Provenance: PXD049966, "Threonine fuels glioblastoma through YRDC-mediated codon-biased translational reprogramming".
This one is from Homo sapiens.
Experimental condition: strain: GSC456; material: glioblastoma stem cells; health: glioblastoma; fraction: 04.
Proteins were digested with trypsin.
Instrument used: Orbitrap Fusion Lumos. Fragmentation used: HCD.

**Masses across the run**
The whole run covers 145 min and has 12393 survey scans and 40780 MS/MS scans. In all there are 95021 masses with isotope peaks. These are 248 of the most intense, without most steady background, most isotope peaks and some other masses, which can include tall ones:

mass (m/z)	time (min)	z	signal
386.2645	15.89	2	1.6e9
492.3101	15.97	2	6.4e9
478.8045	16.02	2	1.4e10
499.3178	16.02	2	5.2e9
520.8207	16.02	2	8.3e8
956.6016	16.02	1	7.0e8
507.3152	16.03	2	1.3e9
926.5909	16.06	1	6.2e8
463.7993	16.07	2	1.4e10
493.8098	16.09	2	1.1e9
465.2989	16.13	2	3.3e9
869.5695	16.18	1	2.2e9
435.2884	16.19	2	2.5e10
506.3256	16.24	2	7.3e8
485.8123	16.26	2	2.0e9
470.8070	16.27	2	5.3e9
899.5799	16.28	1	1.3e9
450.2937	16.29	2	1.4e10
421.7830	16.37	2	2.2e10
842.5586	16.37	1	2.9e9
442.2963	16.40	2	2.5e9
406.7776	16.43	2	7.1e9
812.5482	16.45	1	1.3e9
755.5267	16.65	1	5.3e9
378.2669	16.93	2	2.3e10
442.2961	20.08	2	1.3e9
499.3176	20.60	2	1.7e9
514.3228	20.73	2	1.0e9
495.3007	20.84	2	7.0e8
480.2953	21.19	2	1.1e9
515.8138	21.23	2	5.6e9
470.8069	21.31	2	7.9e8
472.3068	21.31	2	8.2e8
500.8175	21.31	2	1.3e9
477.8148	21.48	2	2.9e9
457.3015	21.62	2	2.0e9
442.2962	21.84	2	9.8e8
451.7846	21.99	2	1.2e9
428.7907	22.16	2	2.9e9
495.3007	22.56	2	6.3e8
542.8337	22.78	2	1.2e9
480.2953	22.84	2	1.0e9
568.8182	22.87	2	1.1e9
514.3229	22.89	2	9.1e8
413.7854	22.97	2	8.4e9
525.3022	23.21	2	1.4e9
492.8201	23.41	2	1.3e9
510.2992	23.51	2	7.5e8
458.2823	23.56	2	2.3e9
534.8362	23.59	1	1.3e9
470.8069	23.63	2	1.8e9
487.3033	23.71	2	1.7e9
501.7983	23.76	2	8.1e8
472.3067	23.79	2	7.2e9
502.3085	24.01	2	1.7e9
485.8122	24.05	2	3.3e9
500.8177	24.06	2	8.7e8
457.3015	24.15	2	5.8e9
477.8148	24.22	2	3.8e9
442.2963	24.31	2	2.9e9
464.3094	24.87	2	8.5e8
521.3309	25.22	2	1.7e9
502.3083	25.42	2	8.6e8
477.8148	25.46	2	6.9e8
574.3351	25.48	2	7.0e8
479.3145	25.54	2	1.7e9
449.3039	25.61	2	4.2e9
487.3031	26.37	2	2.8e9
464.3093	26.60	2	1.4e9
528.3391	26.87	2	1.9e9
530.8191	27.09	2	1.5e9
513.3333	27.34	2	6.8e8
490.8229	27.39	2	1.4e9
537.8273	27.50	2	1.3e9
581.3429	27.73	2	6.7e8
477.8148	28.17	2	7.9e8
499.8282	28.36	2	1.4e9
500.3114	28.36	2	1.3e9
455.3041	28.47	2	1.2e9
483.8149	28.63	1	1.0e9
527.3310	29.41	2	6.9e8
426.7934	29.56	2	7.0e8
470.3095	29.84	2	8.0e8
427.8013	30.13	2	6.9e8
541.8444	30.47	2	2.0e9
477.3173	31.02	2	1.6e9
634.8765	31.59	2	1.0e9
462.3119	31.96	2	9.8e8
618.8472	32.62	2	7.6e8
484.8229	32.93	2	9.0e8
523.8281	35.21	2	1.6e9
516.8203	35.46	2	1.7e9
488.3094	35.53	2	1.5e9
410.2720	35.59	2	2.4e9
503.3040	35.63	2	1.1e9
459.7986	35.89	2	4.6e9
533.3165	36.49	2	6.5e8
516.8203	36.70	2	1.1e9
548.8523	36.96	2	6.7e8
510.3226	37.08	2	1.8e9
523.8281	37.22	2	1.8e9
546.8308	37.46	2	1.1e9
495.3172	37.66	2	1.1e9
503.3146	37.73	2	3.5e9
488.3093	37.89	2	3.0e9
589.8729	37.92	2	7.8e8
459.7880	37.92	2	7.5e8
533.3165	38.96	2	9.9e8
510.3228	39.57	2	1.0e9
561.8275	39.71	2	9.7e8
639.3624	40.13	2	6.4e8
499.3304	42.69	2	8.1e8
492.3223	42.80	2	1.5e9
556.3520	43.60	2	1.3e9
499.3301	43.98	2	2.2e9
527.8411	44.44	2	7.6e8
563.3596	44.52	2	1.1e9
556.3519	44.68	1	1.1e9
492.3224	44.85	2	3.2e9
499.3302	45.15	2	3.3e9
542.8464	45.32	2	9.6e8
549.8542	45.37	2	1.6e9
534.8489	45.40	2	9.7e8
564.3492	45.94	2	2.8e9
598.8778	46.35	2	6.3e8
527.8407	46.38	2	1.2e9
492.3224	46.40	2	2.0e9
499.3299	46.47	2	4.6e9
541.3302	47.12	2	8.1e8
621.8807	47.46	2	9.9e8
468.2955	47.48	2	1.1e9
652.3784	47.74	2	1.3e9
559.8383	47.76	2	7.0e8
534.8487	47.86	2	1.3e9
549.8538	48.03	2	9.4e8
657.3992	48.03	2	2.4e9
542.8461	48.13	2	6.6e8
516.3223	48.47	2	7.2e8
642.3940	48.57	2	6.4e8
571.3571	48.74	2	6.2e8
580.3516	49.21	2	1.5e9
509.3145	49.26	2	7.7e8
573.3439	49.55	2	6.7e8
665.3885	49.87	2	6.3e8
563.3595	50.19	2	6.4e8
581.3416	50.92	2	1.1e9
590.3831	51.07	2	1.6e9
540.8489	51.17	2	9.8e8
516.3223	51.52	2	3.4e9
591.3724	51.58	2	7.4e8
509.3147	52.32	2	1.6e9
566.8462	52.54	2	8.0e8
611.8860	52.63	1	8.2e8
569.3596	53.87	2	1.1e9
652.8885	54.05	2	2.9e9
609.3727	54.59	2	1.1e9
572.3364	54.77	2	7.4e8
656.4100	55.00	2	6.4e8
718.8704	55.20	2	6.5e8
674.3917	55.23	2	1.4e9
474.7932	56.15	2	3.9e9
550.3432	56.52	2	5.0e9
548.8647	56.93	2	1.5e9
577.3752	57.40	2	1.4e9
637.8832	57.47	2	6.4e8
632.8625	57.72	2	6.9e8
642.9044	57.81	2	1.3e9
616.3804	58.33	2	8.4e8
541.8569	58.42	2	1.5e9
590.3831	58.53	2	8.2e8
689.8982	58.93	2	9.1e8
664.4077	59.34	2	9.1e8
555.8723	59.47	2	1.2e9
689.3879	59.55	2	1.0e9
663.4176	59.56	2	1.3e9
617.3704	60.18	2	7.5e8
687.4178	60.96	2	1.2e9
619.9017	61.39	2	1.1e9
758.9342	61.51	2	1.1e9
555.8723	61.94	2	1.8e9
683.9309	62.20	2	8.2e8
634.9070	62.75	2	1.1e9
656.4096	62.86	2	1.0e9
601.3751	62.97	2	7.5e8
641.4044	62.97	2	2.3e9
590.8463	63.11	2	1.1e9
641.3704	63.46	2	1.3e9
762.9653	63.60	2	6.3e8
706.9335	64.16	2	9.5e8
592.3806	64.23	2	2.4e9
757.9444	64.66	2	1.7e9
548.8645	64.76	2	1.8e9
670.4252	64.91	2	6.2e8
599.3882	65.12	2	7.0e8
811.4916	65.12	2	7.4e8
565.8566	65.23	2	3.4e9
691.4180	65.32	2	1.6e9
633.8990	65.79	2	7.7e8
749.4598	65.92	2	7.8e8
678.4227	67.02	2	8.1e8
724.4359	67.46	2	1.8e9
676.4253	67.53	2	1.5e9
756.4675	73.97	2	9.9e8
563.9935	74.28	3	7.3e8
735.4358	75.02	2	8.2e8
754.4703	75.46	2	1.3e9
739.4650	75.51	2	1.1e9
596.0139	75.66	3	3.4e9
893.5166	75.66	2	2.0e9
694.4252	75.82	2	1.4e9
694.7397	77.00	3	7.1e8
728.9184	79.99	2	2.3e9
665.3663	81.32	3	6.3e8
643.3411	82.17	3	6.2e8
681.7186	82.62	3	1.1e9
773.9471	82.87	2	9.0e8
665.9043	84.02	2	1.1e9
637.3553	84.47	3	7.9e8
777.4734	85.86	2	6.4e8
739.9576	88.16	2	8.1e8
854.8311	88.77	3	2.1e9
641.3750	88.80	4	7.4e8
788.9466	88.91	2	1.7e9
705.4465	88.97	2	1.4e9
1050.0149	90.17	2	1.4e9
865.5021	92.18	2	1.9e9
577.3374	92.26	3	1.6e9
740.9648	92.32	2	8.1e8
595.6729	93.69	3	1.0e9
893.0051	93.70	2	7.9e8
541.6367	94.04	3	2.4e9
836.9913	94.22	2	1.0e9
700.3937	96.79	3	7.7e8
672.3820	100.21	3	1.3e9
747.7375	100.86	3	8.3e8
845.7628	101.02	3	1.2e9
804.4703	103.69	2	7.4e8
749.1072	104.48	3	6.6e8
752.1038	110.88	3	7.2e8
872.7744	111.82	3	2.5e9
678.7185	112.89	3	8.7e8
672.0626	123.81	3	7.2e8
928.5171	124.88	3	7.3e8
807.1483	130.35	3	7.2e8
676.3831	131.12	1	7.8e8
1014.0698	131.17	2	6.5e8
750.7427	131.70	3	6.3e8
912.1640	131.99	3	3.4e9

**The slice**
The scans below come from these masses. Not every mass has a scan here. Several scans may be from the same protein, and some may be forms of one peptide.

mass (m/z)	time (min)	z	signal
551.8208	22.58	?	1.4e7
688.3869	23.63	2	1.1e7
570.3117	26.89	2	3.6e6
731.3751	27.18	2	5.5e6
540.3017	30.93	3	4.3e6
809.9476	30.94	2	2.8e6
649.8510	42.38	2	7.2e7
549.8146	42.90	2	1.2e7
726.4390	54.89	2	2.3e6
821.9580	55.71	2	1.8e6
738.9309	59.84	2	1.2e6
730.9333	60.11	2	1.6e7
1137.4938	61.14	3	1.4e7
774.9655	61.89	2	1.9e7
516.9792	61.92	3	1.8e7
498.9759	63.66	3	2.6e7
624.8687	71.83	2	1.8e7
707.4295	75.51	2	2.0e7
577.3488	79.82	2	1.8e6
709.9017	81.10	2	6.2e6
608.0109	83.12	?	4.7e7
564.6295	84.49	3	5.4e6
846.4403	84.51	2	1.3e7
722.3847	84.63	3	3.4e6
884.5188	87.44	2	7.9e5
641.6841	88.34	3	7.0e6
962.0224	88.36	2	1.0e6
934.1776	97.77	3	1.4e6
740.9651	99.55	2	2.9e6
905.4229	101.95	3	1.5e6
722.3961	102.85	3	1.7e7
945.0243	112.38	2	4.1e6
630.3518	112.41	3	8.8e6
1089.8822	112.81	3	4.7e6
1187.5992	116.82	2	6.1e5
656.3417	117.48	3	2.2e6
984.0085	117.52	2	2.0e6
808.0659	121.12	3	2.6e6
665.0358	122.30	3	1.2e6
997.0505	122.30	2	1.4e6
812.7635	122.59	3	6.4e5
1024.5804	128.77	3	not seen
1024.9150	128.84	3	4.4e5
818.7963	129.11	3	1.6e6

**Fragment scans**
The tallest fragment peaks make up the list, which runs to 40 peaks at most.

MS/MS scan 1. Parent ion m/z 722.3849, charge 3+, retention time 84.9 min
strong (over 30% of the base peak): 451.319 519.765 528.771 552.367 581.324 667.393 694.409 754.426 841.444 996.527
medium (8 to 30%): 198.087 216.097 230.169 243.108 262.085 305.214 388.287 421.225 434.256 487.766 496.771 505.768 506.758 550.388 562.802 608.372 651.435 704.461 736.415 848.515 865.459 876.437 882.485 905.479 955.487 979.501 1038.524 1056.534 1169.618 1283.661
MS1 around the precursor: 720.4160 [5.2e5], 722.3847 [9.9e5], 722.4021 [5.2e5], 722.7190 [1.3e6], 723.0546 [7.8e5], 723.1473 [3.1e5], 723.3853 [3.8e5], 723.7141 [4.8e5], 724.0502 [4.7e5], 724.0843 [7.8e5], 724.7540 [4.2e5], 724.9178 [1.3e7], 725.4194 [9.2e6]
Possible sequences:
1) [TMTpro]-EFLM[Oxidation]NTLNQSDTK[TMTpro]: very high
Protein: Pre-mRNA cleavage complex 2 protein Pcf11 (PCF11, O94913)
Fragment matches:
- 198.087: int(NT-H2O)
- 216.097: int(NT)
- 243.108: int(NQ)
- 262.085: int(M[Oxidation]N)
- 305.214: intact tag
- 434.256: b1
- 451.319: y1
- 552.367: y2
- 581.324: b2
- 667.393: y3
- 694.409: b3
- 736.415: y4-H2O
- 754.426: y4
- 841.444: b4
- 865.459: y5-NH3
- 882.485: y5
- 955.487: b5
- 979.501: y6-NH3
- 996.527: y6
- 1038.524: b6-H2O
- 1056.534: b6
- 1169.618: b7
- 1283.661: b8

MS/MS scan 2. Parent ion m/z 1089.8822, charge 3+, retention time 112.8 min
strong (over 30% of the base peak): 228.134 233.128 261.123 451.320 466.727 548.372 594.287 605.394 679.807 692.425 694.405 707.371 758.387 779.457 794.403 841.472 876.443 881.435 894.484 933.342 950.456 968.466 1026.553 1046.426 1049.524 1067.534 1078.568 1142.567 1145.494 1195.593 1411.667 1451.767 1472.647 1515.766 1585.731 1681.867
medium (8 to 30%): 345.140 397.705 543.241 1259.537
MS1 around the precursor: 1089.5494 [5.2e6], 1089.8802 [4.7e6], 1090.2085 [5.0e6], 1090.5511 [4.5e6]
Possible sequences: unidentified
Some peaks fit a peptide that may have been co-isolated: [TMTpro]-C[Carbamidomethyl]ELSSSVQTDINLPYLTM[Oxidation]DSSGPK[TMTpro], charge 3, m/z 1089.55; its peaks: y1 451.320, y2 548.372, b2 594.287, y3 605.394, y4 692.425, b3 707.371, y5 779.457, b4 794.403, b5 881.435, y6 894.484, b6 968.466, b7 1067.534, y8 1142.567, b8 1195.593, b10 1411.667, y11 1515.766

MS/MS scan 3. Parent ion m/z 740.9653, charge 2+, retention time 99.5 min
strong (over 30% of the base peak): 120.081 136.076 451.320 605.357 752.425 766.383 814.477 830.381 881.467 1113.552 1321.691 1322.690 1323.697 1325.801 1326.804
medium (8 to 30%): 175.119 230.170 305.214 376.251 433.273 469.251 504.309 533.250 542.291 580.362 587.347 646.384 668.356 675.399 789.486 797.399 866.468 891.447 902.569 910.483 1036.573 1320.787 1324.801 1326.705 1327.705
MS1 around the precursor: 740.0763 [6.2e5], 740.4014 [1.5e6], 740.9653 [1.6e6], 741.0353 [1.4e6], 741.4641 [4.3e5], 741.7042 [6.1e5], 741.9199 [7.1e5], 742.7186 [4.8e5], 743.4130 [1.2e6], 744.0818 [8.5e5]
Possible sequences:
1) [TMTpro]-ALADLIEK[TMTpro]: high
Protein: Isoform 4 of CCR4-NOT transcription complex subunit 4 (CNOT4, O95628-4) (or a close relative)
Fragment matches:
- 305.214: intact tag
- 376.251: b1
- 451.320: y1
- 580.362: y2
- 675.399: b4

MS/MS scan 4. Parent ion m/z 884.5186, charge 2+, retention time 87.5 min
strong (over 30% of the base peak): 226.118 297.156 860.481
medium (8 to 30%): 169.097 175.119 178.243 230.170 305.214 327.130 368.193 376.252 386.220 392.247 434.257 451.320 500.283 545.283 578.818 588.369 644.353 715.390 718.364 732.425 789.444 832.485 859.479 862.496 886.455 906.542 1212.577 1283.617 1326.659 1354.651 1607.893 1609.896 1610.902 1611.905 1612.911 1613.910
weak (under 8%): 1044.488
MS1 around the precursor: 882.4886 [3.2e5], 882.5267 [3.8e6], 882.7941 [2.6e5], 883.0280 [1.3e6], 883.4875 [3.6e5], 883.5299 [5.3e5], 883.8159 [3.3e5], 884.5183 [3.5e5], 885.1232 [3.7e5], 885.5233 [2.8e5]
Possible sequences:
1) [TMTpro]-AGLQTSPPIVPLDR: high
Protein: Peroxisomal membrane protein PEX16 (PEX16, Q9Y5Y5)
Fragment matches:
- 175.119: y1
- 305.214: intact tag
- 376.252: b1
- 500.283: y4
- 862.496: b6
- 906.542: y8

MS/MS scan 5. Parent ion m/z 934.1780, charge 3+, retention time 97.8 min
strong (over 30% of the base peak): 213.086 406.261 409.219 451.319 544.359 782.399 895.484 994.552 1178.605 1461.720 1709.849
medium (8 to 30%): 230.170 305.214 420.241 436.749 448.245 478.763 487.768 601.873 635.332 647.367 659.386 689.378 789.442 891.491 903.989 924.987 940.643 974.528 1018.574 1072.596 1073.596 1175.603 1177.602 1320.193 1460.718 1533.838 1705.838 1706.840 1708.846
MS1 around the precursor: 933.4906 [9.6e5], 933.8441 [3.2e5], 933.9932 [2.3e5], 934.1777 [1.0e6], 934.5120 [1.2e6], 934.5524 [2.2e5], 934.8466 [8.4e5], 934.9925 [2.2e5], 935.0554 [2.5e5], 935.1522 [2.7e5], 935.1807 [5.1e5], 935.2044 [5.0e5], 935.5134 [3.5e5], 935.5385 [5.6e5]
Possible sequences:
1) [TMTpro]-DSQFLVSSVTDDDFGK[TMTpro]K[TMTpro]: very high
Protein: NF-X1-type zinc finger protein NFXL1 (NFXL1, Q6ZNB6)
Fragment matches:
- 305.214: intact tag
- 420.241: b1
- 451.319: y1
- 544.359: y4^2+
- 601.873: y5^2+
- 635.332: b3
- 659.386: y6^2+
- 782.399: b4
- 895.484: b5
- 903.989: y11^2+
- 940.643: y3
- 994.552: b6
- 1175.603: b16^2+
- 1533.838: y8

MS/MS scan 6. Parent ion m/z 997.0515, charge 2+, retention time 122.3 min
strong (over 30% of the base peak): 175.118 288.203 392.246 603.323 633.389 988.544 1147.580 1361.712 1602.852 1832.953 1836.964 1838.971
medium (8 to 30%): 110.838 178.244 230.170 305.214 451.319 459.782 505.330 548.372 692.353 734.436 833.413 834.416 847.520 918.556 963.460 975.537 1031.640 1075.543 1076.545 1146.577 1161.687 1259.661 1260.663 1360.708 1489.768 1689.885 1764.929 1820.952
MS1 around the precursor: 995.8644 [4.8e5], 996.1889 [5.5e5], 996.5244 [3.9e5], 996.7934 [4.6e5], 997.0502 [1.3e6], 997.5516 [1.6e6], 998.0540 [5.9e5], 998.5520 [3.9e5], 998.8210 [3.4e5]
Possible sequences:
1) [TMTpro]-SLQTLALETEWELR: very high
Protein: ER membrane protein complex subunit 1 (EMC1, Q8N766)
Fragment matches:
- 175.118: y1
- 288.203: y2
- 305.214: intact tag
- 392.246: b1
- 505.330: b2
- 603.323: y4
- 633.389: b3
- 734.436: b4
- 833.413: y6
- 834.416: y6 13C
- 847.520: b5
- 918.556: b6
- 988.544: p-NH3^2+
- 1031.640: b7
- 1075.543: y8
- 1146.577: y9
- 1259.661: y10
- 1260.663: y10 13C
- 1360.708: y11

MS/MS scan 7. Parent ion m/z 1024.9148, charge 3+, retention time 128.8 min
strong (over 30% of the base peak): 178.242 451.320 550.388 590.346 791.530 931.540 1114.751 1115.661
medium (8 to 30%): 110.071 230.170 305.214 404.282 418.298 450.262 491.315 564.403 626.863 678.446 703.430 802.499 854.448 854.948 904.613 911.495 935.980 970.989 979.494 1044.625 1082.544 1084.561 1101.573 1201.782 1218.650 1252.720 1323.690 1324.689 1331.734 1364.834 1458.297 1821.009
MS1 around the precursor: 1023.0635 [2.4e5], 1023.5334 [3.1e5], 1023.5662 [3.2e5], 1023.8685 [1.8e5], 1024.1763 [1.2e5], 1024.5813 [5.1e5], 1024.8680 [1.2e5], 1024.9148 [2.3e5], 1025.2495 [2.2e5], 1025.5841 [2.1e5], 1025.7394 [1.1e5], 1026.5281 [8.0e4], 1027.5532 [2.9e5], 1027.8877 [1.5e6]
Possible sequences:
1) [TMTpro]-LGDIVEIAHPNDEYSPLLLQVK[TMTpro] at M+1: very high
Protein: GATOR1 complex protein DEPDC5 (DEPDC5, O75140)
Fragment matches:
- 110.071: immonium H
- 305.214: intact tag
- 418.298: b1
- 451.320: y1
- 550.388: y2
- 590.346: b3
- 626.863: b9^2+
- 678.446: y3
- 703.430: b4
- 791.530: y4
- 802.499: b5
- 854.448: b13^2+
- 854.948: b13^2+ 13C
- 904.613: y5
- 931.540: b6
- 935.980: b14^2+
- 970.989: b15-NH3^2+
- 979.494: b15^2+
- 1044.625: b7
- 1084.561: b17^2+
- 1114.751: y7
- 1115.661: b8
- 1201.782: y8
- 1252.720: b9
- 1364.834: y9

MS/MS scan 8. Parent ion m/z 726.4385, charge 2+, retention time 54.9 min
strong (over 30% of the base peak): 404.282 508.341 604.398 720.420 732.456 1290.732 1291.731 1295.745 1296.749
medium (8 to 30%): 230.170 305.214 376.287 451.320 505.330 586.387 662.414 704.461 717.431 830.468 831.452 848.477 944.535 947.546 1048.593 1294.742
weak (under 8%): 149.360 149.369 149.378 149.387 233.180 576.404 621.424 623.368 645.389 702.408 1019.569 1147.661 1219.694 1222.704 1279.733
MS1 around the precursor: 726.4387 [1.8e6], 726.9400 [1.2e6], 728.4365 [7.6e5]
Possible sequences:
1) [TMTpro]-VTVQPN[Deamidated]GK[TMTpro]: very high
Protein: ATP-dependent RNA helicase SUPV3L1, mitochondrial (SUPV3L1, Q8IYB8)
Fragment matches:
- 305.214: intact tag
- 376.287: a1
- 404.282: b1
- 451.320: y1
- 505.330: b2
- 508.341: y2
- 576.404: a3
- 586.387: b3-H2O
- 604.398: b3
- 623.368: y3
- 702.408: y4-H2O
- 704.461: a4
- 717.431: p-H2O^2+
- 720.420: y4
- 732.456: b4
- 831.452: y5-NH3
- 848.477: y5
- 944.535: b6
- 947.546: y6
- 1048.593: y7

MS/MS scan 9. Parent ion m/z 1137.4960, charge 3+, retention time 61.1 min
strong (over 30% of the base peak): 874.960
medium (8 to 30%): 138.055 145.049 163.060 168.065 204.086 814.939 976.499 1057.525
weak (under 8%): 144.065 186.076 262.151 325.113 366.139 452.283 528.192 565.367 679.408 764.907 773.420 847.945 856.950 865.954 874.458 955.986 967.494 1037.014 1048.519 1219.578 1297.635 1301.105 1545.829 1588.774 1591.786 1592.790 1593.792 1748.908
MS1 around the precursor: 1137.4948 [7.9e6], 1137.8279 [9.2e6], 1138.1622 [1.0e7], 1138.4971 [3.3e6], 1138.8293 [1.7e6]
Possible sequences:
1) [TMTpro]-FINYN[Glycan:HexNAc2Hex9]QTVSR: high
Protein: ER membrane protein complex subunit 1 (EMC1, Q8N766)
Fragment matches:
- 138.055: ox HexNAc fragment
- 144.065: ox HexNAc fragment
- 168.065: ox HexNAc-2H2O
- 186.076: ox HexNAc-H2O
- 204.086: ox HexNAc
- 262.151: y2
- 366.139: ox HexHexNAc
- 452.283: b1
- 528.192: ox Hex2HexNAc
- 565.367: b2
- 679.408: b3
- 773.420: Y0^2+
- 874.960: Y1^2+
- 976.499: Y2^2+
- 1057.525: Y3^2+
- 1219.578: Y5^2+
- 1545.829: Y0
- 1748.908: Y1

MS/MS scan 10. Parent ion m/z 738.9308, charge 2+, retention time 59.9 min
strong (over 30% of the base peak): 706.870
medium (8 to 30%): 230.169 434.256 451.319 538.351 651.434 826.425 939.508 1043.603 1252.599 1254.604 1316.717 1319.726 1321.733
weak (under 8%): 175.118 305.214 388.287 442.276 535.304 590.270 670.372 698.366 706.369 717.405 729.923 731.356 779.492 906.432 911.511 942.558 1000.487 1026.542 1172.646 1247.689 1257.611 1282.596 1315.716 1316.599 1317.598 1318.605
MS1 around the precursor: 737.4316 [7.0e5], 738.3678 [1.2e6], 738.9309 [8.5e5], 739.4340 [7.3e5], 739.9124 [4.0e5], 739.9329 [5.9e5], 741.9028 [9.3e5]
Possible sequences:
1) [TMTpro]-ETYQLSK[TMTpro]: very high
Protein: WD repeat and coiled-coil-containing protein (WDCP, Q9H6R7)
Fragment matches:
- 305.214: intact tag
- 434.256: b1
- 451.319: y1
- 535.304: b2
- 538.351: y2
- 651.434: y3
- 670.372: a3
- 698.366: b3
- 729.923: p-H2O^2+
- 779.492: y4
- 826.425: b4
- 911.511: a5
- 939.508: b5
- 942.558: y5
- 1026.542: b6
- 1043.603: y6

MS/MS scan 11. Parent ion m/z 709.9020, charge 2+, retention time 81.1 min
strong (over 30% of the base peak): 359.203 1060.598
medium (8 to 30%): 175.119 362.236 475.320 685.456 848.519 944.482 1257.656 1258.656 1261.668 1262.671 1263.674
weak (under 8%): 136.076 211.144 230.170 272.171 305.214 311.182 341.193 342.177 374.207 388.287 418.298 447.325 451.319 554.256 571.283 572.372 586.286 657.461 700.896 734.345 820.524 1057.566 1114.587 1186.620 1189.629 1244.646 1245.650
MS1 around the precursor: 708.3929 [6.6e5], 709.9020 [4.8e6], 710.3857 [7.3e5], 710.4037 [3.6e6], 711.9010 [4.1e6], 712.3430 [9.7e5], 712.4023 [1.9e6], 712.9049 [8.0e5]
Possible sequences:
1) [TMTpro]-GLPLYPDPSR: very high
Protein: Uncharacterized protein FLJ45252 (Q6ZSR9)
Fragment matches:
- 136.076: immonium Y
- 175.119: y1
- 211.144: int(LP)
- 305.214: intact tag
- 341.193: y3-H2O
- 342.177: y3-NH3
- 359.203: y3
- 362.236: b1
- 374.207: int(PLY)
- 447.325: a2
- 475.320: b2
- 554.256: y5-NH3
- 571.283: y5
- 572.372: b3
- 586.286: int(PLYPD)
- 657.461: a4
- 685.456: b4
- 700.896: p-H2O^2+
- 734.345: y6
- 820.524: a5
- 848.519: b5
- 944.482: y8
- 1057.566: y9
- 1060.598: b7

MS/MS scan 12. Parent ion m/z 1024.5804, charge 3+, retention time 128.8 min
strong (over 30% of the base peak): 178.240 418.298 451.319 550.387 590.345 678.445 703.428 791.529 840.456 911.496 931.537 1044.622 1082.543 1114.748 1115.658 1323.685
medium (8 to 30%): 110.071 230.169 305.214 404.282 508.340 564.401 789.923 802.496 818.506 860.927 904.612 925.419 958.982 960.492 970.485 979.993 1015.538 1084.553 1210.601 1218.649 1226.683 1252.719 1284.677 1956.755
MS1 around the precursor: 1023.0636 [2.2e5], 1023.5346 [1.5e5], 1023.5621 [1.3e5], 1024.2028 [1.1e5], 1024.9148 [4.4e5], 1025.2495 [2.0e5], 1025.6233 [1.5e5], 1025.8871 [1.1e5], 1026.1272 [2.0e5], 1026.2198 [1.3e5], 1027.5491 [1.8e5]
Possible sequences:
1) [TMTpro]-LGDIVEIAHPNDEYSPLLLQVK[TMTpro]: very high
Protein: GATOR1 complex protein DEPDC5 (DEPDC5, O75140)
Fragment matches:
- 110.071: immonium H
- 305.214: intact tag
- 418.298: b1
- 451.319: y1
- 550.387: y2
- 590.345: b3
- 678.445: y3
- 703.428: b4
- 789.923: b12^2+
- 791.529: y4
- 802.496: b5
- 904.612: y5
- 931.537: b6
- 970.485: b15-H2O^2+
- 1044.622: b7
- 1084.553: b17^2+
- 1114.748: y7
- 1115.658: b8
- 1252.719: b9

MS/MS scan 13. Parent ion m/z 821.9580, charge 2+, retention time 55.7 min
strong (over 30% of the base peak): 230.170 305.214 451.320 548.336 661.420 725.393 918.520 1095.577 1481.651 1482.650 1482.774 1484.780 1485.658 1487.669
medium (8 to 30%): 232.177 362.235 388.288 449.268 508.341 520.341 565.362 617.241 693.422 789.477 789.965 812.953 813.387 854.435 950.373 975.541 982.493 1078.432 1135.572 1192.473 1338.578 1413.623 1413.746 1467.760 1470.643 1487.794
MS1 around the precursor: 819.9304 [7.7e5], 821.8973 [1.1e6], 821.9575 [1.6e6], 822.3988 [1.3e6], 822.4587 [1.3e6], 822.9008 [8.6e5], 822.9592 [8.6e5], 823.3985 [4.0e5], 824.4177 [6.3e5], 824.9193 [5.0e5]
Possible sequences:
1) [TMTpro]-IFLC[Carbamidomethyl]HC[Carbamidomethyl]GK[TMTpro]: low
2) [TMTpro]-IFC[Carbamidomethyl]LHC[Carbamidomethyl]GK[TMTpro]: very low
The order of two neighbouring residues is in doubt.
Protein: Zinc finger and BTB domain-containing protein 22 (ZBTB22, O15209), if the peptide is right
Fragment matches for the leading candidate:
- 305.214: intact tag
- 451.320: y1
- 508.341: y2
- 565.362: b2
- 812.953: p-H2O^2+
- 975.541: b5
- 1135.572: b6

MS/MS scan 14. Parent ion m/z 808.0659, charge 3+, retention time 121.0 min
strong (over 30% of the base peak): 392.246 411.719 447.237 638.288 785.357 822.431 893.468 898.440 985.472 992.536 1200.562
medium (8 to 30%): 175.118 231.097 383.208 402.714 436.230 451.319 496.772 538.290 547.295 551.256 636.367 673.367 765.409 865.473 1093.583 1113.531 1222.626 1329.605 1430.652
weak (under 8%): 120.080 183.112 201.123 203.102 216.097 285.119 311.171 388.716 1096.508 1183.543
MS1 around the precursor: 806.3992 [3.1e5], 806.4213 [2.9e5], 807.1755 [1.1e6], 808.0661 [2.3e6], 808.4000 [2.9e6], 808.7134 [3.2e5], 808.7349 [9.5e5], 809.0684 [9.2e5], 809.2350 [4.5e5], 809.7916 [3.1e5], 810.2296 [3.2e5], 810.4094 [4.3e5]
Possible sequences:
1) [TMTpro]-SPFEGAVTESQSLFSDNFR: very high
Protein: Isoform 4 of CCR4-NOT transcription complex subunit 4 (CNOT4, O95628-4) (or a close relative)
Fragment matches:
- 120.080: immonium F
- 175.118: y1
- 183.112: int(VT-H2O)
- 201.123: int(VT)
- 203.102: int(TE-CO)
- 216.097: int(SQ)
- 231.097: int(TE)
- 392.246: b1
- 436.230: y3
- 551.256: y4
- 636.367: b3
- 638.288: y5
- 765.409: b4
- 785.357: y6
- 822.431: b5
- 865.473: a6
- 893.468: b6
- 898.440: y7
- 985.472: y8
- 992.536: b7
- 1093.583: b8
- 1096.508: y9-NH3
- 1113.531: y9
- 1183.543: y10-NH3
- 1200.562: y10
- 1222.626: b9
- 1329.605: y11
- 1430.652: y12

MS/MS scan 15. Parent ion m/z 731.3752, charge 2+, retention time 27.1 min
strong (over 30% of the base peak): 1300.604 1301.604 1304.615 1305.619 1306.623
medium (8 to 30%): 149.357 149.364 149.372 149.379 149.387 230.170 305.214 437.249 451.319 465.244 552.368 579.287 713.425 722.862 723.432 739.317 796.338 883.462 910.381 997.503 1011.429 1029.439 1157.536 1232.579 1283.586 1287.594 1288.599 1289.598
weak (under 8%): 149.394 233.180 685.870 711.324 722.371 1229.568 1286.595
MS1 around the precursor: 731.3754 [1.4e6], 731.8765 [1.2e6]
Possible sequences:
1) [TMTpro]-C[Carbamidomethyl]NC[Carbamidomethyl]GNTK[TMTpro]: very high
Protein: NF-X1-type zinc finger protein NFXL1 (NFXL1, Q6ZNB6)
Fragment matches:
- 305.214: intact tag
- 437.249: a1
- 451.319: y1
- 465.244: b1
- 552.368: y2
- 579.287: b2
- 711.324: a3
- 722.371: p-H2O^2+
- 722.862: p-NH3^2+
- 723.432: y4
- 739.317: b3
- 796.338: b4
- 883.462: y5
- 910.381: b5
- 997.503: y6
- 1011.429: b6

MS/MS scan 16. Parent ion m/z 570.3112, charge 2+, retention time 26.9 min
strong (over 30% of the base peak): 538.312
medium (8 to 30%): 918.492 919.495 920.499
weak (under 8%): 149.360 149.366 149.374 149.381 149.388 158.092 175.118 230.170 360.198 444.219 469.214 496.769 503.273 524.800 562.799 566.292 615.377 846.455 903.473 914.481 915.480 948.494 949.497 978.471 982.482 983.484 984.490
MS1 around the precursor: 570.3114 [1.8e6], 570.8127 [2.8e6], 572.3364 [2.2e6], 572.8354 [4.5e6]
Possible sequences:
1) [TMTpro]-GGM[Oxidation]LTNAR: high
Protein: Small ribosomal subunit protein uS2m (MRPS2, Q9Y399)
Fragment matches:
- 158.092: y1-NH3
- 175.118: y1
- 360.198: y3
- 444.219: y4-NH3
- 538.312: p-CH4SO^2+
- 566.292: b3
- 615.377: b4-CH4SO
- 948.494: b7-NH3
- 949.497: b7-NH3 13C

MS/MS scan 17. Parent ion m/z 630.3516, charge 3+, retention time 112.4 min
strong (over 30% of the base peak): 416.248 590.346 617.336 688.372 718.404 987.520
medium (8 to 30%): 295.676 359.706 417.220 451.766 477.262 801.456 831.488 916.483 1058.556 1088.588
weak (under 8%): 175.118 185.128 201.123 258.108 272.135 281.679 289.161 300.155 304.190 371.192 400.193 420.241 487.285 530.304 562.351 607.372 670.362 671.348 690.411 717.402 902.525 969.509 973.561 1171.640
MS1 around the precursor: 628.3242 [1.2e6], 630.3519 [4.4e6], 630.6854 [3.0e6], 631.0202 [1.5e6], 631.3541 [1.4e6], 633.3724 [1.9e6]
Possible sequences:
1) [TMTpro]-DGLQLAADIASLQNR: very high
Protein: Vacuolar ATPase assembly protein VMA22 (VMA22, Q96NT0)
Fragment matches:
- 175.118: y1
- 185.128: int(LA)
- 201.123: int(SL)
- 258.108: int(AAD)
- 272.135: y2-NH3
- 289.161: y2
- 300.155: int(ADI)
- 371.192: int(LAAD)
- 400.193: y3-NH3
- 417.220: y3
- 420.241: b1
- 477.262: b2
- 530.304: y4
- 562.351: a3
- 590.346: b3
- 617.336: y5
- 670.362: y6-H2O
- 671.348: y6-NH3
- 688.372: y6
- 690.411: a4
- 718.404: b4
- 801.456: y7
- 831.488: b5
- 902.525: b6
- 916.483: y8
- 969.509: y9-H2O
- 973.561: b7
- 987.520: y9
- 1058.556: y10
- 1088.588: b8
- 1171.640: y11

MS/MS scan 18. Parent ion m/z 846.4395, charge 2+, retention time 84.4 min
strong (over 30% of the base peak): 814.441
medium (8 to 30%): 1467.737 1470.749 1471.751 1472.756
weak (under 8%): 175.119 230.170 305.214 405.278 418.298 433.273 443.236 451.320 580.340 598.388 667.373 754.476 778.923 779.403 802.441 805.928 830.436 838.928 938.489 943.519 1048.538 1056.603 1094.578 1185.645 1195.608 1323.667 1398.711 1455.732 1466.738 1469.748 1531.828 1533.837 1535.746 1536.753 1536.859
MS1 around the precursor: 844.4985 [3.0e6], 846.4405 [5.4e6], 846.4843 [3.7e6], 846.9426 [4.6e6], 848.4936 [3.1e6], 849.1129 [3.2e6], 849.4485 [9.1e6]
Possible sequences:
1) [TMTpro]-QFSYLIENM[Oxidation]AR: high
Protein: Small ribosomal subunit protein uS2m (MRPS2, Q9Y399)
Fragment matches:
- 175.119: y1
- 305.214: intact tag
- 405.278: a1
- 433.273: b1
- 443.236: y4-CH4SO
- 580.340: b2
- 667.373: b3
- 802.441: a4
- 814.441: p-CH4SO^2+
- 830.436: b4
- 943.519: b5
- 1048.538: y9-CH4SO
- 1056.603: b6
- 1185.645: b7
- 1195.608: y10-CH4SO

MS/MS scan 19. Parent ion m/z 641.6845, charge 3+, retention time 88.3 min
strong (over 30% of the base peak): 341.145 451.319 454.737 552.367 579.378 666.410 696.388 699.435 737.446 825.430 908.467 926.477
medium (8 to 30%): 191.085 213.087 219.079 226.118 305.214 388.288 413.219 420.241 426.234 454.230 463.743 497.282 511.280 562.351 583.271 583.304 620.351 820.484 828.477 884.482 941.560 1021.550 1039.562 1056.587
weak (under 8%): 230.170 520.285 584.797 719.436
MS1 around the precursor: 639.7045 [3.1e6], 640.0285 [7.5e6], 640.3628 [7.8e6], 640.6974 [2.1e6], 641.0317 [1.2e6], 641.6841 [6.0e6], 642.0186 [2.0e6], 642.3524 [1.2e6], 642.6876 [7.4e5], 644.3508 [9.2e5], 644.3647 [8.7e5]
Possible sequences:
1) [TMTpro]-DYLETLM[Oxidation]ASQK[TMTpro]: very high
Protein: tRNA-dihydrouridine(47) synthase [NAD(P)(+)]-like (DUS3L, Q96G46)
Fragment matches:
- 191.085: int(M[Oxidation]A-CO)
- 219.079: int(M[Oxidation]A)
- 305.214: intact tag
- 420.241: b1
- 451.319: y1
- 562.351: y2-NH3
- 579.378: y2
- 583.304: b2
- 620.351: p-CH4SO^3+
- 666.410: y3
- 696.388: b3
- 719.436: y4-H2O
- 737.446: y4
- 820.484: y5-CH4SO
- 825.430: b4
- 884.482: y5
- 908.467: b5-H2O
- 926.477: b5
- 1021.550: b6-H2O
- 1039.562: b6

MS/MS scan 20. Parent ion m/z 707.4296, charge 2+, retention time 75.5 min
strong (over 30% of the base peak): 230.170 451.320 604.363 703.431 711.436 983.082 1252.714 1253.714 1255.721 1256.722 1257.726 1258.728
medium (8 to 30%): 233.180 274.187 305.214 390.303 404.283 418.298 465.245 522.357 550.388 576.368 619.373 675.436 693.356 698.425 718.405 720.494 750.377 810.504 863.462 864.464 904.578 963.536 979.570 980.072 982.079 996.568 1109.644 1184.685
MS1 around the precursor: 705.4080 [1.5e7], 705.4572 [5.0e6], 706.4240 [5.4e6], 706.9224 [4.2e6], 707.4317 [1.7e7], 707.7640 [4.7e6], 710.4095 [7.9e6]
Possible sequences:
1) [TMTpro]-LGEVPYK[TMTpro]: high
Protein: DNA repair protein complementing XP-C cells (XPC, Q01831)
Fragment matches:
- 305.214: intact tag
- 390.303: a1
- 418.298: b1
- 451.320: y1
- 576.368: a3
- 604.363: b3
- 675.436: a4
- 698.425: p-H2O^2+
- 703.431: b4
- 711.436: y3
- 810.504: y4
- 996.568: y6

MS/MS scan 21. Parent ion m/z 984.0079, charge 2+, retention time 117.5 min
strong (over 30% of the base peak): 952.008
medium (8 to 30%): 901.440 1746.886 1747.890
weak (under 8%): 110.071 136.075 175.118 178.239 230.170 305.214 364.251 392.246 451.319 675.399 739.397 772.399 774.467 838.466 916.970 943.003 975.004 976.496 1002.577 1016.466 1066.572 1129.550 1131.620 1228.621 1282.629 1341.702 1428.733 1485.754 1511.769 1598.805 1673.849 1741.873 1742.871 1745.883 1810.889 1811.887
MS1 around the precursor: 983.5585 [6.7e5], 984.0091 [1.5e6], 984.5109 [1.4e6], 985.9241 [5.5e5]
Possible sequences:
1) [TMTpro]-SM[Oxidation]SLVLDEFYSSLR: very high
Protein: GPN-loop GTPase 1 (GPN1, Q9HCN4)
Fragment matches:
- 136.075: immonium Y
- 175.118: y1
- 305.214: intact tag
- 364.251: a1
- 392.246: b1
- 675.399: b4-CH4SO
- 739.397: b4
- 772.399: y6
- 774.467: b5-CH4SO
- 838.466: b5
- 901.440: y7
- 952.008: p-CH4SO^2+
- 975.004: p-H2O^2+
- 1002.577: b7-CH4SO
- 1016.466: y8
- 1066.572: b7
- 1129.550: y9
- 1131.620: b8-CH4SO
- 1228.621: y10
- 1341.702: y11
- 1428.733: y12
- 1511.769: y13-CH4SO

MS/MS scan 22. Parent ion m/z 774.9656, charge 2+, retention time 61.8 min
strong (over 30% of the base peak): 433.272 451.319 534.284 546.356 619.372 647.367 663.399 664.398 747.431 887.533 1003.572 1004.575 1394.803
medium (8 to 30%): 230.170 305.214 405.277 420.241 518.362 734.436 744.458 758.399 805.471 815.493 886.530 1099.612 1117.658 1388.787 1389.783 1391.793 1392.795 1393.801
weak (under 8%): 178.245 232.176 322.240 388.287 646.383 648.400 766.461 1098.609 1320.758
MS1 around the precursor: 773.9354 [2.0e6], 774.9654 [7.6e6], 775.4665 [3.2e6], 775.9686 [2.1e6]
Possible sequences:
1) [TMTpro]-QLPTAAPDK[TMTpro]: very high
Protein: cAMP-regulated phosphoprotein 19 (ARPP19, P56211)
Fragment matches:
- 305.214: intact tag
- 405.277: a1
- 433.272: b1
- 451.319: y1
- 518.362: a2
- 546.356: b2
- 663.399: y3
- 734.436: y4
- 744.458: b4
- 805.471: y5
- 815.493: b5
- 886.530: b6
- 1003.572: y7
- 1098.609: b8

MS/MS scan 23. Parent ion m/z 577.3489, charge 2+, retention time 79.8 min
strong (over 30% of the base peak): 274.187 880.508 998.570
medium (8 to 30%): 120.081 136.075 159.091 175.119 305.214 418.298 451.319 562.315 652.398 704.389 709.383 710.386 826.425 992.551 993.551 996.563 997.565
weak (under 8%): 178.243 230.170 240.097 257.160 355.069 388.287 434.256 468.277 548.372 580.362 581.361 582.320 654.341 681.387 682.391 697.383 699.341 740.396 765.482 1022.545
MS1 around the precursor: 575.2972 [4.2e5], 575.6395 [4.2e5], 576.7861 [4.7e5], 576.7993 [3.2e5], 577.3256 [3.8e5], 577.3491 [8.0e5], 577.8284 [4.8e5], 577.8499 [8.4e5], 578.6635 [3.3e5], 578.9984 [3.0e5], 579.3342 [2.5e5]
Possible sequences:
1) [TMTpro]-LYALDVR: very high
Protein: Pre-mRNA cleavage complex 2 protein Pcf11 (PCF11, O94913)
Fragment matches:
- 136.075: immonium Y
- 175.119: y1
- 257.160: y2-NH3
- 274.187: y2
- 305.214: intact tag
- 418.298: b1
- 581.361: b2
- 652.398: b3
- 765.482: b4
- 880.508: b5

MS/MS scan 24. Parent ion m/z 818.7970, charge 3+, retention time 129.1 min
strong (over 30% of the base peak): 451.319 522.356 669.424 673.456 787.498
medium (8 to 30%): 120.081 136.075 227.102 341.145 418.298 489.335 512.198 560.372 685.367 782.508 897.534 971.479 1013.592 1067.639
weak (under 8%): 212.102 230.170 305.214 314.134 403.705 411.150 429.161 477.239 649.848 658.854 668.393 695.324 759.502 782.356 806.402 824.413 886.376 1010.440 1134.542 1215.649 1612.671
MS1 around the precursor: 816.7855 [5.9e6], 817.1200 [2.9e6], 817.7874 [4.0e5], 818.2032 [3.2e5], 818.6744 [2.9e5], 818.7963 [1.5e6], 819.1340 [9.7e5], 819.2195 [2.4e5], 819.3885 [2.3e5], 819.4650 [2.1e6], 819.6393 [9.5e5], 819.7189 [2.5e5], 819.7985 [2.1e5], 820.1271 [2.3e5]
Possible sequences:
1) [TMTpro]-LAALNPESN[Deamidated]TAGLDIFAK[TMTpro]: very high
Protein: Chloride intracellular channel protein 1 (CLIC1, O00299)
Fragment matches:
- 120.081: immonium F
- 212.102: int(NP)
- 227.102: int(PE)
- 305.214: intact tag
- 314.134: int(PES)
- 341.145: int(NPE)
- 418.298: b1
- 429.161: int(PESN[Deamidated])
- 451.319: y1
- 489.335: b2
- 522.356: y2
- 560.372: b3
- 669.424: y3
- 673.456: b4
- 759.502: a5
- 782.508: y4
- 787.498: b5
- 897.534: y5
- 1013.592: b7
- 1067.639: y7
- 1215.649: b9

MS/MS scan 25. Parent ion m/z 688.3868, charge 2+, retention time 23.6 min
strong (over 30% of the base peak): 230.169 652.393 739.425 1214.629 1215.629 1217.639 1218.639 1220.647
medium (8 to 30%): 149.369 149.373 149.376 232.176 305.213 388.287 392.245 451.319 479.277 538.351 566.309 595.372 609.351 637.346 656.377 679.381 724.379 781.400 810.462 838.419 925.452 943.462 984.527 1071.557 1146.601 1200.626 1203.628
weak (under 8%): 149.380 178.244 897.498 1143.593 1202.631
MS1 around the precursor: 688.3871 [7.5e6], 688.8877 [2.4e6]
Possible sequences:
1) [TMTpro]-SSSASGGSK[TMTpro]: very high
Protein: ATP-dependent RNA helicase SUPV3L1, mitochondrial (SUPV3L1, Q8IYB8)
Fragment matches:
- 305.213: intact tag
- 392.245: b1
- 451.319: y1
- 479.277: b2
- 538.351: y2
- 566.309: b3
- 595.372: y3
- 609.351: a4
- 637.346: b4
- 652.393: y4
- 679.381: p-H2O^2+
- 724.379: b5
- 739.425: y5
- 781.400: b6
- 810.462: y6
- 838.419: b7
- 897.498: y7
- 925.452: b8
- 984.527: y8

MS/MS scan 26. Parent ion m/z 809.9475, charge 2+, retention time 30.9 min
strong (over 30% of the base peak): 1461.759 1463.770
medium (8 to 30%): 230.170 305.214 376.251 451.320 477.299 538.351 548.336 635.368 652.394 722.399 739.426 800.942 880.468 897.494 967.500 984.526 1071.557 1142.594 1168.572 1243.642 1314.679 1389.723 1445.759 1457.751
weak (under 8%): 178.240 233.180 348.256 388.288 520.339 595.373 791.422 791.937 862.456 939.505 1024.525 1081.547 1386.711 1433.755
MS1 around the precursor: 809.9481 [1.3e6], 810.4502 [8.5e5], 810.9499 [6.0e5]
Compared with scan 25, this peptide measures about 243.12 Da heavier. Shared peaks include that scan's y1, y2, y3, y4, y5, y7 and y8. Moved by the same mass: scan 25's b1 to 635.368 (b4 here), b2 to 722.399 (b5 here), b4 to 880.468 (b7 here), b5 to 967.500 (b8 here), b6 to 1024.525 (b9 here).
Possible sequences:
1) [TMTpro]-ATASSSASGGSK[TMTpro]: very high
Protein: ATP-dependent RNA helicase SUPV3L1, mitochondrial (SUPV3L1, Q8IYB8)
Fragment matches:
- 305.214: intact tag
- 348.256: a1
- 376.251: b1
- 451.320: y1
- 477.299: b2
- 520.339: a3
- 538.351: y2
- 548.336: b3
- 595.373: y3
- 635.368: b4
- 652.394: y4
- 722.399: b5
- 739.426: y5
- 791.422: b6-H2O
- 800.942: p-H2O^2+
- 862.456: b7-H2O
- 880.468: b7
- 897.494: y7
- 939.505: a8
- 967.500: b8
- 984.526: y8
- 1024.525: b9
- 1071.557: y9
- 1081.547: b10
- 1142.594: y10
- 1168.572: b11
- 1243.642: y11

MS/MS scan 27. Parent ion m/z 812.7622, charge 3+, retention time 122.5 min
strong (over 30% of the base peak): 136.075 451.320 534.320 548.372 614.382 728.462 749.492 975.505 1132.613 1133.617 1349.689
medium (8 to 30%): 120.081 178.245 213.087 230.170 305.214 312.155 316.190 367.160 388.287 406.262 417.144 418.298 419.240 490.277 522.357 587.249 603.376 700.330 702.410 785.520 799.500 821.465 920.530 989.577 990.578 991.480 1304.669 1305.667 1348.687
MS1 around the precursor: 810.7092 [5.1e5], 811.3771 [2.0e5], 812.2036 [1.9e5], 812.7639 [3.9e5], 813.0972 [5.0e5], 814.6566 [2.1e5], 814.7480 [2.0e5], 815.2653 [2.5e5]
Possible sequences:
1) [TMTpro]-TQPATDGLSEPDVFAIAPFR: very high
Protein: Uncharacterized protein FLJ45252 (Q6ZSR9)
Fragment matches:
- 120.081: immonium F
- 305.214: intact tag
- 312.155: int(PDV)
- 406.262: b1
- 419.240: y3
- 490.277: y4
- 534.320: b2
- 603.376: a3
- 702.410: b4
- 821.465: y7
- 920.530: y8
- 975.505: b7
- 1132.613: y10
- 1304.669: b10
- 1305.667: b10 13C
- 1348.687: y12

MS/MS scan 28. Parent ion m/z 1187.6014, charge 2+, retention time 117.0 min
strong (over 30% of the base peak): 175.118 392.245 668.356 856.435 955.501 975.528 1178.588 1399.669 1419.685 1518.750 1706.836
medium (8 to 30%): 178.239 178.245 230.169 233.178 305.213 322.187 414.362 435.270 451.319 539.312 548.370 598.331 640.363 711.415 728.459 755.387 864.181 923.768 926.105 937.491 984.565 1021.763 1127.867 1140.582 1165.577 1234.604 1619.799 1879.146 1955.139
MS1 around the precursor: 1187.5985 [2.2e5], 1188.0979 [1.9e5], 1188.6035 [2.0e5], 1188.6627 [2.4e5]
Possible sequences:
1) [TMTpro]-SFESTVGQGSDTYIYIFR: very high
Protein: Cation-dependent mannose-6-phosphate receptor (M6PR, P20645)
Fragment matches:
- 175.118: y1
- 305.213: intact tag
- 322.187: y2
- 392.245: b1
- 435.270: y3
- 539.312: b2
- 598.331: y4
- 640.363: a3
- 668.356: b3
- 711.415: y5
- 755.387: b4
- 856.435: b5
- 937.491: b6-H2O
- 955.501: b6
- 975.528: y7
- 1140.582: b8
- 1178.588: p-H2O^2+
- 1234.604: y10
- 1399.669: b11
- 1419.685: y12
- 1518.750: y13
- 1619.799: y14
- 1706.836: y15

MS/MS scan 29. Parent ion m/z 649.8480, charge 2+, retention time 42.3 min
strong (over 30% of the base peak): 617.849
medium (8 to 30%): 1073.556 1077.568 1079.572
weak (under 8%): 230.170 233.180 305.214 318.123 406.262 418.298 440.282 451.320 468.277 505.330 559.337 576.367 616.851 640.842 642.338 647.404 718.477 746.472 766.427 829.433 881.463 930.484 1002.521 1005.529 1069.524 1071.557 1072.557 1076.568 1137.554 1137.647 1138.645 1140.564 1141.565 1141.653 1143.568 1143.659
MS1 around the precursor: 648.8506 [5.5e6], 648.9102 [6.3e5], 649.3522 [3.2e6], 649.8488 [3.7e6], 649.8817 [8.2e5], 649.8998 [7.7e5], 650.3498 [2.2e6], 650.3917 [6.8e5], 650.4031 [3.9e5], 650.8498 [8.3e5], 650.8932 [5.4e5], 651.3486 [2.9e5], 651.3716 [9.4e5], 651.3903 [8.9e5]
Possible sequences:
1) [TMTpro]-TVAAVM[Oxidation]AC[Carbamidomethyl]R: high
Protein: ER membrane protein complex subunit 1 (EMC1, Q8N766)
Fragment matches:
- 305.214: intact tag
- 318.123: y2-NH3
- 406.262: b1
- 505.330: b2
- 576.367: b3
- 617.849: p-CH4SO^2+
- 640.842: p-H2O^2+
- 647.404: b4
- 718.477: a5
- 746.472: b5
- 829.433: y8-CH4SO

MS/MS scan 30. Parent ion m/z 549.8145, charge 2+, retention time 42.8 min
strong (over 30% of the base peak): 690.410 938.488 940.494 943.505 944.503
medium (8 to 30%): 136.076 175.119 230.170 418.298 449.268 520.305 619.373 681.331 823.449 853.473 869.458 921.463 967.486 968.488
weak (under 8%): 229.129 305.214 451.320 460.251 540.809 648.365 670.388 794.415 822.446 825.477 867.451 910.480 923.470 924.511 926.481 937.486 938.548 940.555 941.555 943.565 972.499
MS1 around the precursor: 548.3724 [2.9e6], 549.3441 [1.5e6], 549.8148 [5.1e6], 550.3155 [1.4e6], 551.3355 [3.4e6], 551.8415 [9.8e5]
Possible sequences:
1) [TMTpro]-LSNAYAR: high
2) [TMTpro]-ISNAYAR: very low
The I/L forms fit the peaks equally well.
Protein: Chloride intracellular channel protein 1 (CLIC1, O00299) (or a close relative)
Fragment matches for the leading candidate:
- 136.076: immonium Y
- 175.119: y1
- 229.129: y2-NH3
- 305.214: intact tag
- 418.298: b1
- 540.809: p-H2O^2+
- 619.373: b3
- 681.331: y6
- 690.410: b4
- 825.477: a5
- 853.473: b5
- 924.511: b6

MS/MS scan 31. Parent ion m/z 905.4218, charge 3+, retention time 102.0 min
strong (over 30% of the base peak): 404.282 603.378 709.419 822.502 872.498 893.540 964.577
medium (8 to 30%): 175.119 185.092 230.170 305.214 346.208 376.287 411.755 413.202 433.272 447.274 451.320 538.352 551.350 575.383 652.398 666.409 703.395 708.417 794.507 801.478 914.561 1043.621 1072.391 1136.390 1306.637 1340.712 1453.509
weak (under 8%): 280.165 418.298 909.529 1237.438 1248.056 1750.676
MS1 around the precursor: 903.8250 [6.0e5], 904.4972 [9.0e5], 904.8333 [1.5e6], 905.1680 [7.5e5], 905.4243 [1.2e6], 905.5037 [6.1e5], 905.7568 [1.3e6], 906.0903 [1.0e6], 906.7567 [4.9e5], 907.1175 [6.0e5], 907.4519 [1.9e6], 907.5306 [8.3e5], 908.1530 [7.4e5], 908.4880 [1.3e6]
Possible sequences:
1) [TMTpro]-VFTGLAAPSLDTTGC[Carbamidomethyl]C[Carbamidomethyl]NHVDGM[Oxidation]A: high
Protein: WD repeat and coiled-coil-containing protein (WDCP, Q9H6R7)
Fragment matches:
- 185.092: int(PS)
- 305.214: intact tag
- 376.287: a1
- 404.282: b1
- 413.202: int(PSLD)
- 551.350: b2
- 652.398: b3
- 709.419: b4
- 794.507: a5
- 822.502: b5
- 893.540: b6
- 964.577: b7
- 1043.621: b8-H2O
- 1072.391: y10-CH4SO
- 1136.390: y10
- 1237.438: y11
- 1453.509: y13
- 1750.676: y16
Another precursor seems to contribute: [TMTpro]-QGLPTLQQDEFLQSGVQSK[TMTpro], charge 3, m/z 904.50; its peaks: y1 451.320, y2 538.352, b3 603.378, y3 666.409, b5 801.478, y6 909.529, b6 914.561

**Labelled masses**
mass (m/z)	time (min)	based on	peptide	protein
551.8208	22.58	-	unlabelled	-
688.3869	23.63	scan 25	[TMTpro]-SSSASGGSK[TMTpro]	SUPV3L1
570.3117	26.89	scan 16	[TMTpro]-GGM[Oxidation]LTNAR	MRPS2
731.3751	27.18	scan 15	[TMTpro]-C[Carbamidomethyl]NC[Carbamidomethyl]GNTK[TMTpro]	NFXL1
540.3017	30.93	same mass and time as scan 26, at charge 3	[TMTpro]-ATASSSASGGSK[TMTpro]	SUPV3L1
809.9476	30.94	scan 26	[TMTpro]-ATASSSASGGSK[TMTpro]	SUPV3L1
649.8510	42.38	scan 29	[TMTpro]-TVAAVM[Oxidation]AC[Carbamidomethyl]R	EMC1
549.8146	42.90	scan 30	[TMTpro]-LSNAYAR	CLIC1 (or a close relative)
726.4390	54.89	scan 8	[TMTpro]-VTVQPN[Deamidated]GK[TMTpro]	SUPV3L1
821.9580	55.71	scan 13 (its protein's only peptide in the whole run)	[TMTpro]-IFLC[Carbamidomethyl]HC[Carbamidomethyl]GK[TMTpro] (only a guess)	ZBTB22, if the peptide is right (rests on one peptide)
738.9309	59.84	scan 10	[TMTpro]-ETYQLSK[TMTpro]	WDCP
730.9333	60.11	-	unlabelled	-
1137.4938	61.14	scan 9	[TMTpro]-FINYN[Glycan:HexNAc2Hex9]QTVSR	EMC1
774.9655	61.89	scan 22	[TMTpro]-QLPTAAPDK[TMTpro]	ARPP19
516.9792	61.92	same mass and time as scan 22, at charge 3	[TMTpro]-QLPTAAPDK[TMTpro]	ARPP19
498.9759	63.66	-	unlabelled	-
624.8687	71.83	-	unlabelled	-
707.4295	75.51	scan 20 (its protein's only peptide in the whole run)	[TMTpro]-LGEVPYK[TMTpro]	XPC (rests on one peptide)
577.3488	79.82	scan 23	[TMTpro]-LYALDVR	PCF11
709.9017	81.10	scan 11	[TMTpro]-GLPLYPDPSR	Uncharacterized protein FLJ45252 (Q6ZSR9)
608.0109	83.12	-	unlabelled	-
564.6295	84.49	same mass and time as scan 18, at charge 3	[TMTpro]-QFSYLIENM[Oxidation]AR	MRPS2
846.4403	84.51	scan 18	[TMTpro]-QFSYLIENM[Oxidation]AR	MRPS2
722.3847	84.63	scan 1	[TMTpro]-EFLM[Oxidation]NTLNQSDTK[TMTpro]	PCF11
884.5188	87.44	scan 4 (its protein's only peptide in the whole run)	[TMTpro]-AGLQTSPPIVPLDR	PEX16 (rests on one peptide)
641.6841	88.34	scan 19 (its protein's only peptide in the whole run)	[TMTpro]-DYLETLM[Oxidation]ASQK[TMTpro]	DUS3L (rests on one peptide)
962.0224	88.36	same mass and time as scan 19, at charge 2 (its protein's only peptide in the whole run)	[TMTpro]-DYLETLM[Oxidation]ASQK[TMTpro]	DUS3L (rests on one peptide)
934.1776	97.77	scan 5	[TMTpro]-DSQFLVSSVTDDDFGK[TMTpro]K[TMTpro]	NFXL1
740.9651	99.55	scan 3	[TMTpro]-ALADLIEK[TMTpro]	CNOT4 (or a close relative)
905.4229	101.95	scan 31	[TMTpro]-VFTGLAAPSLDTTGC[Carbamidomethyl]C[Carbamidomethyl]NHVDGM[Oxidation]A	WDCP
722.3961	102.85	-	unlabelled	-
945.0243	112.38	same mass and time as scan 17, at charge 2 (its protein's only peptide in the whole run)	[TMTpro]-DGLQLAADIASLQNR	VMA22 (rests on one peptide)
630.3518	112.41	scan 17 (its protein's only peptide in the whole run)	[TMTpro]-DGLQLAADIASLQNR	VMA22 (rests on one peptide)
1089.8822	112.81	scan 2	unlabelled	-
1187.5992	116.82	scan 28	[TMTpro]-SFESTVGQGSDTYIYIFR	M6PR
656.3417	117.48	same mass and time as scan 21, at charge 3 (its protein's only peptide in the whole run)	[TMTpro]-SM[Oxidation]SLVLDEFYSSLR	GPN1 (rests on one peptide)
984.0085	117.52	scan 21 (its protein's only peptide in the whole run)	[TMTpro]-SM[Oxidation]SLVLDEFYSSLR	GPN1 (rests on one peptide)
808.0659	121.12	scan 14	[TMTpro]-SPFEGAVTESQSLFSDNFR	CNOT4 (or a close relative)
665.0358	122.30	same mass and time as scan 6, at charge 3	[TMTpro]-SLQTLALETEWELR	EMC1
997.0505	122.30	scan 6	[TMTpro]-SLQTLALETEWELR	EMC1
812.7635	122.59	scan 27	[TMTpro]-TQPATDGLSEPDVFAIAPFR	Uncharacterized protein FLJ45252 (Q6ZSR9)
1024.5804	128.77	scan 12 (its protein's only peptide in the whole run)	[TMTpro]-LGDIVEIAHPNDEYSPLLLQVK[TMTpro]	DEPDC5 (rests on one peptide)
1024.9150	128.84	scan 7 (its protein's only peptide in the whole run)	[TMTpro]-LGDIVEIAHPNDEYSPLLLQVK[TMTpro] at M+1	DEPDC5 (rests on one peptide)
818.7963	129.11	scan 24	[TMTpro]-LAALNPESN[Deamidated]TAGLDIFAK[TMTpro]	CLIC1

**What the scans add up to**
- Scans 1 and 23: 2 peptides of Pre-mRNA cleavage complex 2 protein Pcf11 (PCF11, O94913). These scans cover residues 131-137 and 316-328 of its 1555 residues.
- Scans 3 and 14: 2 peptides of Isoform 4 of CCR4-NOT transcription complex subunit 4 (CNOT4, O95628-4). These scans cover residues 324-342 and 414-421 of its 642 residues. Each could also come from a close relative.
- Scans 5 and 15: 2 peptides of NF-X1-type zinc finger protein NFXL1 (NFXL1, Q6ZNB6). These scans cover residues 194-210 and 528-534 of its 911 residues.
- Scans 6, 9 and 29: 3 peptides of ER membrane protein complex subunit 1 (EMC1, Q8N766). These scans cover residues 244-257, 331-339 and 909-918 of its 993 residues.
- Scans 8, 25 and 26: 3 peptides of ATP-dependent RNA helicase SUPV3L1, mitochondrial (SUPV3L1, Q8IYB8). These scans cover residues 46-57 and 260-267 of its 786 residues.
- Scans 10 and 31: 2 peptides of WD repeat and coiled-coil-containing protein (WDCP, Q9H6R7). These scans cover residues 553-559 and 699-721 of its 721 residues.
- Scans 11 and 27: 2 peptides of Uncharacterized protein FLJ45252 (Q6ZSR9). These scans cover residues 5-14 and 112-131 of its 355 residues.
- Scans 16 and 18: 2 peptides of Small ribosomal subunit protein uS2m (MRPS2, Q9Y399). These scans cover residues 150-160 and 173-180 of its 296 residues.
- Scans 24 and 30: 2 peptides of Chloride intracellular channel protein 1 (CLIC1, O00299). These scans cover residues 96-113 and 210-216 of its 241 residues. 1 of the peptides could also come from a close relative.